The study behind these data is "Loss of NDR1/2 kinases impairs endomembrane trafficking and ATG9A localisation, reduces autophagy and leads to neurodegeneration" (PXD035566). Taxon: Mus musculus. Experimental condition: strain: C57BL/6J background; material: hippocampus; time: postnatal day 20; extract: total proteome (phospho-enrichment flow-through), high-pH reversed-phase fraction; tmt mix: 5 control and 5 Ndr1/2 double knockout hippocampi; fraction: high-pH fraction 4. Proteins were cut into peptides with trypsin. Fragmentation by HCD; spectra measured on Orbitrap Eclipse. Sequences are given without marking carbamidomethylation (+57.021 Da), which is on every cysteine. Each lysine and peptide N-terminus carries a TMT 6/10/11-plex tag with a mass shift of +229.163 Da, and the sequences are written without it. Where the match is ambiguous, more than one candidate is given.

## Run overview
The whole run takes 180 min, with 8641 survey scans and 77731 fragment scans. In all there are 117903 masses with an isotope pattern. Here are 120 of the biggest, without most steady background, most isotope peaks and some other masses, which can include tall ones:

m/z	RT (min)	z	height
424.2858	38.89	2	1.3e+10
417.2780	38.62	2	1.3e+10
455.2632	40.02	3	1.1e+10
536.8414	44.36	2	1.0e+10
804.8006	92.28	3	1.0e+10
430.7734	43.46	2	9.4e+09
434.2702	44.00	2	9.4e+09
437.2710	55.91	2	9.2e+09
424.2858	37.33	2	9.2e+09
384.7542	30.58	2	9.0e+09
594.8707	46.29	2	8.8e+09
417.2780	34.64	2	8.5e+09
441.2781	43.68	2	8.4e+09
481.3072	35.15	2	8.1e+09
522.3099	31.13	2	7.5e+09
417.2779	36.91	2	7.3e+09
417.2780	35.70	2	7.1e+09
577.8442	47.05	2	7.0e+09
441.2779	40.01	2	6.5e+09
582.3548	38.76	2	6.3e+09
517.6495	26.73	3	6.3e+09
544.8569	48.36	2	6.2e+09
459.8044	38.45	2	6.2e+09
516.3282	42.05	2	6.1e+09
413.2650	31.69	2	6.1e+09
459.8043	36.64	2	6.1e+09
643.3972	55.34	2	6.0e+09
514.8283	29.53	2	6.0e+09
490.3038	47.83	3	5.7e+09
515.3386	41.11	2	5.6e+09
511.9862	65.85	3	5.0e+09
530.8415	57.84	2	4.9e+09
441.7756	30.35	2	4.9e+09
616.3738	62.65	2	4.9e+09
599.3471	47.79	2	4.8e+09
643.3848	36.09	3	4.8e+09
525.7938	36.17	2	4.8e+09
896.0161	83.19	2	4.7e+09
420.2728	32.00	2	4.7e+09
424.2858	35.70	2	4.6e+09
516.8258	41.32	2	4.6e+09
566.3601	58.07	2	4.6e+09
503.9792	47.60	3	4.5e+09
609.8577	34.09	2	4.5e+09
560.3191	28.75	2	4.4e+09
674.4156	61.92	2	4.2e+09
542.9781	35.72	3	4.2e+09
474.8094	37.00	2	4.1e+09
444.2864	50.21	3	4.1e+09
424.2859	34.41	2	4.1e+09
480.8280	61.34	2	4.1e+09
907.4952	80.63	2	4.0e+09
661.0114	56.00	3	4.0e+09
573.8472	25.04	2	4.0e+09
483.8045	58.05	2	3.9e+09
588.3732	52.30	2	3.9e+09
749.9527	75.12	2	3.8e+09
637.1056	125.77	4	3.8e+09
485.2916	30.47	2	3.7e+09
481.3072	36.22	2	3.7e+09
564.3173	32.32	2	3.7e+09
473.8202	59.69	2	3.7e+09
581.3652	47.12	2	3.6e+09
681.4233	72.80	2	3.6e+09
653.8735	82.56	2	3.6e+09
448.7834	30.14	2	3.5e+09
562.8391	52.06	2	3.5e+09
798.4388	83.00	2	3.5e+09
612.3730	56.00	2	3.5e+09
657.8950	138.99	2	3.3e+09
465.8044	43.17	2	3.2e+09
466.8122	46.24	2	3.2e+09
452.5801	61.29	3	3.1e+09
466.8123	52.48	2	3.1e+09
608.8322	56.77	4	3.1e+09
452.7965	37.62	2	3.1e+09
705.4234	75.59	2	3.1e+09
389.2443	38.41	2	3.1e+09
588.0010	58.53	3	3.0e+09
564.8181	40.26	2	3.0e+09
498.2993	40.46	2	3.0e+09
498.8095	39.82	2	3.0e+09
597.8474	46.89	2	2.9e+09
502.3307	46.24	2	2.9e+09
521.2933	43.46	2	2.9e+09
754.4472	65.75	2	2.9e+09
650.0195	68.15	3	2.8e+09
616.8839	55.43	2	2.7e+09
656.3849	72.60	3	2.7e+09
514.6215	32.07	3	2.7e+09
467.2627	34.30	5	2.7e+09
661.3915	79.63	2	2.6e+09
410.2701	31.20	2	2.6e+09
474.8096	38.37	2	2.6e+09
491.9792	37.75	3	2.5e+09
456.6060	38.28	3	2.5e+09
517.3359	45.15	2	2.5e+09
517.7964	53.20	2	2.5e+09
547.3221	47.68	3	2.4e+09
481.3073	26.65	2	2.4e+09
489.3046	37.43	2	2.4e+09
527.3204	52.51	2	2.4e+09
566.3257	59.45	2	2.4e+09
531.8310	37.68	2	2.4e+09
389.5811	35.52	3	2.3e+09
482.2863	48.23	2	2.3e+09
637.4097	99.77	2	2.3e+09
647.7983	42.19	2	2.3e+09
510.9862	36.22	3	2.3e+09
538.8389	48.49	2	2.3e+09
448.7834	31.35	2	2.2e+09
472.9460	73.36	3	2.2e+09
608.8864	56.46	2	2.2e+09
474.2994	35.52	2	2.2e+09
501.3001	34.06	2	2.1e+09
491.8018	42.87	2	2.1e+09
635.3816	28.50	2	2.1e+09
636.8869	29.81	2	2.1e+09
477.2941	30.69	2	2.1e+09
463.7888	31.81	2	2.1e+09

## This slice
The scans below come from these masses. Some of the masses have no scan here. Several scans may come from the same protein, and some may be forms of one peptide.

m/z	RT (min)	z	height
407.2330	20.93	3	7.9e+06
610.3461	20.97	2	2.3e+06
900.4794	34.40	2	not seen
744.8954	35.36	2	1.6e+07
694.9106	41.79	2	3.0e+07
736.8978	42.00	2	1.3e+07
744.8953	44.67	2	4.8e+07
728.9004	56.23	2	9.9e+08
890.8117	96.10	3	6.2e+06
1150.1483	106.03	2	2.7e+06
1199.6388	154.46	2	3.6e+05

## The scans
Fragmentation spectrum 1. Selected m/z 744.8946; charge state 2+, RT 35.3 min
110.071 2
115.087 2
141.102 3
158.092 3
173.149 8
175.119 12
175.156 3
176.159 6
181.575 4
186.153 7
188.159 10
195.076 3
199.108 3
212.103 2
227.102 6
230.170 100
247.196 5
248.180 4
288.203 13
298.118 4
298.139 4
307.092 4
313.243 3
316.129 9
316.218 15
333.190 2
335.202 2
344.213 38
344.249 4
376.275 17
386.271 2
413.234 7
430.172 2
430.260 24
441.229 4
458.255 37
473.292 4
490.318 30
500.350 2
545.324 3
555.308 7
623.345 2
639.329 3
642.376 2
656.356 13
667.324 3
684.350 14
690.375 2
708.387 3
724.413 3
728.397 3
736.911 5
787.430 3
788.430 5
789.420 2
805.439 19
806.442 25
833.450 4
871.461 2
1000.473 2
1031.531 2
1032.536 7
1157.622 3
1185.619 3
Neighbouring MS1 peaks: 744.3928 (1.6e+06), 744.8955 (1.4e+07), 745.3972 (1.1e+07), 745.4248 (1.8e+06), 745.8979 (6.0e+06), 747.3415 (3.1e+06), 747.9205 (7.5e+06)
Fragment assignments: y1 = 376.28, y2 = 490.32, y3 = 708.39, y4 = 805.44, y6 = 1031.53, b1 = 344.21, b2 = 458.26, b3 = 555.31, b4 = 684.35, y2-NH3 = 473.29, y3-H2O = 690.38, y4-H2O = 787.43, b2-NH3 = 441.23, b4-NH3 = 667.32, a1 = 316.22, a2 = 430.26, a4 = 656.36, PE-CO internal = 199.11, NP internal = 212.10, PE internal = 227.10, PW(diox) internal = 316.13, PW(diox)N internal = 430.17, intact tag = 230.17
Suggested sequence: NNPEPW(diox)NK (confidence 90%)
From: Cytochrome c oxidase subunit NDUFA4 (Ndufa4, Q62425)

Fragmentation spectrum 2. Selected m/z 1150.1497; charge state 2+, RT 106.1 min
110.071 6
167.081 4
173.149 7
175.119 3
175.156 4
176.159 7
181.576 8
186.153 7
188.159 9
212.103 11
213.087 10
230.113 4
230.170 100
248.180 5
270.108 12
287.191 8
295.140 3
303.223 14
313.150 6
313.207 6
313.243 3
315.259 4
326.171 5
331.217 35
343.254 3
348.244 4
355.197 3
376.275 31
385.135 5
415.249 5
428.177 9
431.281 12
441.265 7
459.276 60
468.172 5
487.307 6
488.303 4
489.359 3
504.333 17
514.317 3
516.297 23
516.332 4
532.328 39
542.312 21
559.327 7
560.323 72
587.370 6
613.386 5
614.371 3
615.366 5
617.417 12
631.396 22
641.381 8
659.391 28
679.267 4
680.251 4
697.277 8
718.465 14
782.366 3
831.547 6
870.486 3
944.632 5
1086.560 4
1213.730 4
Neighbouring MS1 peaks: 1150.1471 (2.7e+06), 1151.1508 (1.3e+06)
Fragment assignments: y1 = 376.28, y2 = 504.33, y3 = 617.42, y4 = 718.47, y5 = 831.55, y6 = 944.63, y9 = 1213.73, b1 = 331.22, b2 = 459.28, b3 = 560.32, b4 = 659.39, b6 = 870.49, b8 = 1086.56, y2-NH3 = 487.31, b2-H2O = 441.27, b3-H2O = 542.31, b4-H2O = 641.38, a1 = 303.22, a2 = 431.28, a3 = 532.33, a4 = 631.40, PN internal = 212.10, PD internal = 213.09, QT internal = 230.11, DGP internal = 270.11, PNT-H2O internal = 295.14, PNT internal = 313.15, PDL internal = 326.17, DGPD internal = 385.14, PNTD internal = 428.18, intact tag = 230.17
Suggested sequence: TQTVPNTDGPDLLTLQK (confidence 99%)
From: Cyclin-dependent kinase-like 5 (Cdkl5, Q3UTQ8)

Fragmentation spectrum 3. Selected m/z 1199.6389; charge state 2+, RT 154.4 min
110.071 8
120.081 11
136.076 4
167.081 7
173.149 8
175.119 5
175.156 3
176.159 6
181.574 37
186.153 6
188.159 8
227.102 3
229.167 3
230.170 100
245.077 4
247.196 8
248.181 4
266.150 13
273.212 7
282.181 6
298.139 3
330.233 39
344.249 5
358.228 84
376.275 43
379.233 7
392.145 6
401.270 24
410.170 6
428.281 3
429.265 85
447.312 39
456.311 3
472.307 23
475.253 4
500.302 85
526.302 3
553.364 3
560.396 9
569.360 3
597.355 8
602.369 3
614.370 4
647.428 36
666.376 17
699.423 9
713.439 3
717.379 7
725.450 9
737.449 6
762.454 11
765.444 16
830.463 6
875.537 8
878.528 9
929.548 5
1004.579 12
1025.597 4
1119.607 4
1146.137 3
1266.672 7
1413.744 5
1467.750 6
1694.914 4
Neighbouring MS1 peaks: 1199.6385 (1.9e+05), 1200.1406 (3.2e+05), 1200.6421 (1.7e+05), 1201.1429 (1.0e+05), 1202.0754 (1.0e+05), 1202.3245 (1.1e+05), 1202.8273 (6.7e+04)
Fragment assignments: y1 = 376.28, y3 = 602.37, y4 = 699.42, b2 = 475.25, b4 = 717.38, b5 = 830.46, intact tag = 230.17
Suggested sequence: NMLELLEEMPNGVPPEK (confidence 65%) / PHVHTESNHSSIAIQRVTR (confidence 10%) / another sequence or form (confidence 25%)
From: Cyclin-dependent kinase-like 5 (Cdkl5, Q3UTQ8), if the peptide is right

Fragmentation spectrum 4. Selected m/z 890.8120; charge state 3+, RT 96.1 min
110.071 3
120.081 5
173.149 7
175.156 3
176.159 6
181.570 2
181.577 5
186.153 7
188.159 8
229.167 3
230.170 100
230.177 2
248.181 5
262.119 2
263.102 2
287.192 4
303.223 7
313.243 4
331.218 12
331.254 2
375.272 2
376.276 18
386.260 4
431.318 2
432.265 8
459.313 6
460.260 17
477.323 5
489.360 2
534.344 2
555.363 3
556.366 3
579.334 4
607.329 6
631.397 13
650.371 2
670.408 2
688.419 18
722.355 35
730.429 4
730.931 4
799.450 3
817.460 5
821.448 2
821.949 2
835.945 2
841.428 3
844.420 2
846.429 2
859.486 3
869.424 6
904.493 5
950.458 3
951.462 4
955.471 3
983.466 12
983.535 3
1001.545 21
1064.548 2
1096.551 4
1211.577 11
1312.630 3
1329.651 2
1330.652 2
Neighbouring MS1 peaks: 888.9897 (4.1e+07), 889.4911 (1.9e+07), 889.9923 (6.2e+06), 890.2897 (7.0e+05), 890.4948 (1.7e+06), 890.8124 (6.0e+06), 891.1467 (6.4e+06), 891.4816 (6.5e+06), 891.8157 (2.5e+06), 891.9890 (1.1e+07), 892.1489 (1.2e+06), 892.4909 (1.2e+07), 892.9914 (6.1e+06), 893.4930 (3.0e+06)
Fragment assignments: y1 = 376.28, y2 = 477.32, y3 = 534.34, y4 = 631.40, y5 = 688.42, y6 = 817.46, y7 = 904.49, y8 = 1001.55, y10²⁺ = 730.43, b1 = 331.22, b2 = 460.26, b3 = 607.33, b4 = 722.36, b5 = 869.42, b6 = 983.47, b7 = 1096.55, b8 = 1211.58, b9 = 1312.63, y2-H2O = 459.31, y5-H2O = 670.41, y6-H2O = 799.45, y8-H2O = 983.54, a1 = 303.22, a2 = 432.27, a3 = 579.33, a5 = 841.43, a6 = 955.47, FN internal = 262.12, FD internal = 263.10, TKP internal = 556.37, immonium F = 120.08, intact tag = 230.17, y10²⁺ M+1 = 730.93
Suggested sequence: TEFDFNIDTKPSEGPGTK (confidence 99%)
From: Cyclin-dependent kinase-like 5 (Cdkl5, Q3UTQ8)

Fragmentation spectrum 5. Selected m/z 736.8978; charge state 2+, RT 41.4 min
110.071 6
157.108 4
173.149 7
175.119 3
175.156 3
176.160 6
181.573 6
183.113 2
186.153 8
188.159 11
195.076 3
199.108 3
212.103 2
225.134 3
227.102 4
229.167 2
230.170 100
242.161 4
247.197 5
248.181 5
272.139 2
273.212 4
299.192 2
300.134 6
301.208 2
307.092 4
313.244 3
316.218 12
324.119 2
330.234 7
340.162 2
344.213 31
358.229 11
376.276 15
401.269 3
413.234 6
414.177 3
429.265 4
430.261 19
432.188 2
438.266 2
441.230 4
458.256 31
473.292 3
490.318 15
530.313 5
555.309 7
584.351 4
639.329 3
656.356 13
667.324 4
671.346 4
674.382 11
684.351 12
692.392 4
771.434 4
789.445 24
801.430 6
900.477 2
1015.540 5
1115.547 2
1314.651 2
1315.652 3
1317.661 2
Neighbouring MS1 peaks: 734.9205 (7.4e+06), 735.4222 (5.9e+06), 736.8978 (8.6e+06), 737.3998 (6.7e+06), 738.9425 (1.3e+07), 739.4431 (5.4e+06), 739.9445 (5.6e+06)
Compared with scan 1, the neutral mass is about 15.99 Da lighter. Recurring here: that scan's b1, b2, b3, b4, y1 and y2. Shifted by that mass: that scan's y3 to 692.39, y4 to 789.45, y6 to 1015.54.
Fragment assignments: y1 = 376.28, y2 = 490.32, y3 = 692.39, y4 = 789.45, y6 = 1015.54, b1 = 344.21, b2 = 458.26, b3 = 555.31, b4 = 684.35, y2-NH3 = 473.29, y3-H2O = 674.38, y4-H2O = 771.43, y5-H2O = 900.48, b2-NH3 = 441.23, b4-NH3 = 667.32, a1 = 316.22, a2 = 430.26, a4 = 656.36, PW(ox)N internal = 414.18, intact tag = 230.17
Suggested sequence: NNPEPW(ox)NK (confidence 90%)
From: Cytochrome c oxidase subunit NDUFA4 (Ndufa4, Q62425)

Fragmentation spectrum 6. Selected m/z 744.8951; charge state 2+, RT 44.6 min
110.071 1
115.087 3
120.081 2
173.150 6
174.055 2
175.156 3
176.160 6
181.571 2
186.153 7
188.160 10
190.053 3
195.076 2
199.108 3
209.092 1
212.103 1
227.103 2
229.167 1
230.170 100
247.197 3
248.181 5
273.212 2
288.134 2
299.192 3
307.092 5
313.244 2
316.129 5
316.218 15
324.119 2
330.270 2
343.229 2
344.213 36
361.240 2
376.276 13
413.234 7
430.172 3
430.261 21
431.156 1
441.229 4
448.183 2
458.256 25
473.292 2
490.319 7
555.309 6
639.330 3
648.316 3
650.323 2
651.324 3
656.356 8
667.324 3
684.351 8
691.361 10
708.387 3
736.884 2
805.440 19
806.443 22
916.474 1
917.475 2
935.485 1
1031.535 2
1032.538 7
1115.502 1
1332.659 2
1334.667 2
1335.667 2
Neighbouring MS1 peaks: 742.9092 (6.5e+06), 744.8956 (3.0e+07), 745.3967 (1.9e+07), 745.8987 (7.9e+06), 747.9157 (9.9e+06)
Same precursor as scan 1, but 9 min later. Shared peaks include that scan's b2, b3, b4, y1, y2, y3, y4 and y6.
Fragment assignments: y1 = 376.28, y2 = 490.32, y3 = 708.39, y4 = 805.44, y6 = 1031.54, b1 = 344.21, b2 = 458.26, b3 = 555.31, b4 = 684.35, y2-NH3 = 473.29, y3-NH3 = 691.36, y5-H2O = 916.47, b2-NH3 = 441.23, b4-NH3 = 667.32, a1 = 316.22, a2 = 430.26, a4 = 656.36, PE-CO internal = 199.11, PE-H2O internal = 209.09, NP internal = 212.10, PE internal = 227.10, PW(diox)-CO internal = 288.13, PW(diox) internal = 316.13, PW(diox)N internal = 430.17, intact tag = 230.17
Suggested sequence: NNPEPW(diox)NK (confidence 90%)
From: Cytochrome c oxidase subunit NDUFA4 (Ndufa4, Q62425)

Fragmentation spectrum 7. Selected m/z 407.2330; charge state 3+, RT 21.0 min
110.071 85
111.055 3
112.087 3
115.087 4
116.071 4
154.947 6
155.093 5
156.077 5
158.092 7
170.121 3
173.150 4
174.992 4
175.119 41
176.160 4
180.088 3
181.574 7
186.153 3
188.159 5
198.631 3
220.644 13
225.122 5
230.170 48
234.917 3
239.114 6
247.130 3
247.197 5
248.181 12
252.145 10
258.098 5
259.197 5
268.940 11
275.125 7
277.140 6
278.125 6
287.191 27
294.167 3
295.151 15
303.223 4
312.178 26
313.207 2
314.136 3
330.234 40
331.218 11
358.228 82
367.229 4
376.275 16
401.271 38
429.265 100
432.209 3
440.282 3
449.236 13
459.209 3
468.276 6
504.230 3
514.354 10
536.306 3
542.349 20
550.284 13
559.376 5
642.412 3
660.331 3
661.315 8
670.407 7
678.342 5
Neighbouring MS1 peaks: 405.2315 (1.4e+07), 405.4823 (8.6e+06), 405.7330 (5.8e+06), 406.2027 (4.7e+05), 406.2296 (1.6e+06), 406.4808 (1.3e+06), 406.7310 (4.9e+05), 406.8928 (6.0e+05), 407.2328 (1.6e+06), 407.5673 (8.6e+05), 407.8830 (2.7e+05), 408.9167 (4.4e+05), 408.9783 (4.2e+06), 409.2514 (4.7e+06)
Fragment assignments: y1 = 175.12, y2 = 312.18, y3 = 449.24, y3²⁺ = 225.12, y4 = 550.28, y5 = 678.34, b1 = 287.19, b2 = 358.23, b3 = 429.27, b4 = 542.35, b5 = 670.41, y1-NH3 = 158.09, y2-H2O = 294.17, y2-NH3 = 295.15, y3-NH3 = 432.21, y5-H2O = 660.33, y5-NH3 = 661.32, a1 = 259.20, a2 = 330.23, a3 = 401.27, a4 = 514.35, a5 = 642.41, TH internal = 239.11, HH-CO internal = 247.13, HH internal = 275.13, QTHH internal = 504.23, immonium H = 110.07, immonium R-NH3 = 112.09, intact tag = 230.17
Suggested sequence: GAALQTHHR (confidence 99%)
From: Cyclin-dependent kinase-like 5 (Cdkl5, Q3UTQ8)

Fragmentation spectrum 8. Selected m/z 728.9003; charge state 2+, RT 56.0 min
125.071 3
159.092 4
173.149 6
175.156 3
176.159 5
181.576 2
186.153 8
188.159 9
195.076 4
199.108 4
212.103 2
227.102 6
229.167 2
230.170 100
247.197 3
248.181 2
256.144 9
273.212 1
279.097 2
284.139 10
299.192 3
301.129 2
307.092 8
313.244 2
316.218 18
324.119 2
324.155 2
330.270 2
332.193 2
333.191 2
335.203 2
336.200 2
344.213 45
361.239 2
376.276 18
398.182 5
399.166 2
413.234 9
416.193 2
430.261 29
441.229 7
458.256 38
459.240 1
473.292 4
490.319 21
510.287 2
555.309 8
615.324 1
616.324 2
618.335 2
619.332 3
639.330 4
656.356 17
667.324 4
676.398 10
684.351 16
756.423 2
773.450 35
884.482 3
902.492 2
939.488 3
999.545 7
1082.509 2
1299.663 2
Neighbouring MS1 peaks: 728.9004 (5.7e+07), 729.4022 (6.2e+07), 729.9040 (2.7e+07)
Compared with scan 5, this peptide measures about 15.99 Da lighter. The peaks in common include that scan's b1, b2, b3, b4, y1 and y2. Moved by the same mass: scan 5's y3 to 676.40, y4 to 773.45, y6 to 999.55.
Fragment assignments: y1 = 376.28, y2 = 490.32, y3 = 676.40, y4 = 773.45, y5 = 902.49, y6 = 999.55, b1 = 344.21, b2 = 458.26, b3 = 555.31, b4 = 684.35, y2-NH3 = 473.29, y4-NH3 = 756.42, y5-H2O = 884.48, b2-NH3 = 441.23, b4-NH3 = 667.32, a1 = 316.22, a2 = 430.26, a4 = 656.36, PE-CO internal = 199.11, NP internal = 212.10, PE internal = 227.10, PW-CO internal = 256.14, PW internal = 284.14, WN internal = 301.13, PEP internal = 324.16, PWN internal = 398.18, immonium W = 159.09, intact tag = 230.17
Suggested sequence: NNPEPWNK (confidence 99%)
From: Cytochrome c oxidase subunit NDUFA4 (Ndufa4, Q62425)

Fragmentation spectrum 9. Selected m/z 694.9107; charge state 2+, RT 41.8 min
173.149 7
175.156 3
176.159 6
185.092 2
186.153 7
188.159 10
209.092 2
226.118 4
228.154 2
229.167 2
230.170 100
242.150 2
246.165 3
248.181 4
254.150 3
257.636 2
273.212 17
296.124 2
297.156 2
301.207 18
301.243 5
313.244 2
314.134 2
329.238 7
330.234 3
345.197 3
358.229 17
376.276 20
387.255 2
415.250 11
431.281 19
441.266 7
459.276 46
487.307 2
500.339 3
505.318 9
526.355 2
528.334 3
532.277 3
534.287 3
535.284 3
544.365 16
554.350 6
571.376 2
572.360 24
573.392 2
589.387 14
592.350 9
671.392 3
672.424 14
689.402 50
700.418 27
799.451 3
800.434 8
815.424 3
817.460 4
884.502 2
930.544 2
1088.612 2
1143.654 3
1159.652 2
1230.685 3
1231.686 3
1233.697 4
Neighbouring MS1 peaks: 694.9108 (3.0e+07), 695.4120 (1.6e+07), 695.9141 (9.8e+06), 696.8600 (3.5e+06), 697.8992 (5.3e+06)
Fragment assignments: y1 = 376.28, y2 = 505.32, y3 = 592.35, y4 = 689.40, y5 = 817.46, y6 = 930.54, y8 = 1088.61, b1 = 301.21, b2 = 358.23, b3 = 459.28, b4 = 572.36, b5 = 700.42, b7 = 884.50, y2-H2O = 487.31, y4-H2O = 671.39, y5-H2O = 799.45, y5-NH3 = 800.43, b3-H2O = 441.27, b4-H2O = 554.35, a1 = 273.21, a2 = 330.23, a3 = 431.28, a4 = 544.37, a5 = 672.42, PS internal = 185.09, QP internal = 226.12, LQ internal = 242.15, PSE-H2O internal = 296.12, PSE internal = 314.13, intact tag = 230.17
Suggested sequence: AGTLQPSEK (confidence 99%)
From: Cyclin-dependent kinase-like 5 (Cdkl5, Q3UTQ8)

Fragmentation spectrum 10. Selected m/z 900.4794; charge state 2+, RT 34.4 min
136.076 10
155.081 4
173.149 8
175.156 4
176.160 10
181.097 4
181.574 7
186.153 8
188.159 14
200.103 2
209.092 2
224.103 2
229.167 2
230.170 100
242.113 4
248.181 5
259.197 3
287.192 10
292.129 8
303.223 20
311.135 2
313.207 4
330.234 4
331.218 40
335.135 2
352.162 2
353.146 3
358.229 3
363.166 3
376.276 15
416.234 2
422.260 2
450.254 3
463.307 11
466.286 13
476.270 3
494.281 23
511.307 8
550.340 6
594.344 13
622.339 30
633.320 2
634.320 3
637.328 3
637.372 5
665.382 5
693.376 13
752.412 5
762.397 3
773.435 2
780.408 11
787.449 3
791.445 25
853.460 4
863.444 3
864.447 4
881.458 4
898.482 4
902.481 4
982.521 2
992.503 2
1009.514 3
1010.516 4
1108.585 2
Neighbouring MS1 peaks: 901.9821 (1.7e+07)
Fragment assignments: y1 = 376.28, y2 = 463.31, y3 = 550.34, y4 = 637.37, y6 = 791.45, b1 = 331.22, b2 = 494.28, b3 = 622.34, b4 = 693.38, b5 = 780.41, b6 = 881.46, b7 = 1009.51, y6-H2O = 773.44, y7-NH3 = 902.48, b2-H2O = 476.27, b5-H2O = 762.40, b6-H2O = 863.44, a1 = 303.22, a2 = 466.29, a3 = 594.34, a4 = 665.38, a5 = 752.41, a6 = 853.46, PG internal = 155.08, QA internal = 200.10, PGS-H2O internal = 224.10, PGS internal = 242.11, YQ internal = 292.13, YQA internal = 363.17, immonium Y = 136.08, intact tag = 230.17
Suggested sequence: TYQASTQPGSSSK (confidence 99%)
From: Cyclin-dependent kinase-like 5 (Cdkl5, Q3UTQ8)

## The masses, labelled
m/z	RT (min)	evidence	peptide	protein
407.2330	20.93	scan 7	GAALQTHHR	Cdkl5
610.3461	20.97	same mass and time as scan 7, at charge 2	GAALQTHHR	Cdkl5
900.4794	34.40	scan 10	TYQASTQPGSSSK	Cdkl5
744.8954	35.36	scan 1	NNPEPW(diox)NK	Ndufa4
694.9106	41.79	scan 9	AGTLQPSEK	Cdkl5
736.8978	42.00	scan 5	NNPEPW(ox)NK	Ndufa4
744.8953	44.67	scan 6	NNPEPW(diox)NK	Ndufa4
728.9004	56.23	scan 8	NNPEPWNK	Ndufa4
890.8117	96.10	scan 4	TEFDFNIDTKPSEGPGTK	Cdkl5
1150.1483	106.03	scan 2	TQTVPNTDGPDLLTLQK	Cdkl5
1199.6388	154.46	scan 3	NMLELLEEMPNGVPPEK (uncertain)	Cdkl5, if the peptide is right

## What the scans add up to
- Scans 2, 4, 7, 9 and 10: 5 peptides of Cyclin-dependent kinase-like 5 (Cdkl5, Q3UTQ8). These scans cover residues 332-340, 383-395, 415-432, 455-463 and 790-806 of its 938 residues. Scan 3 may belong here too.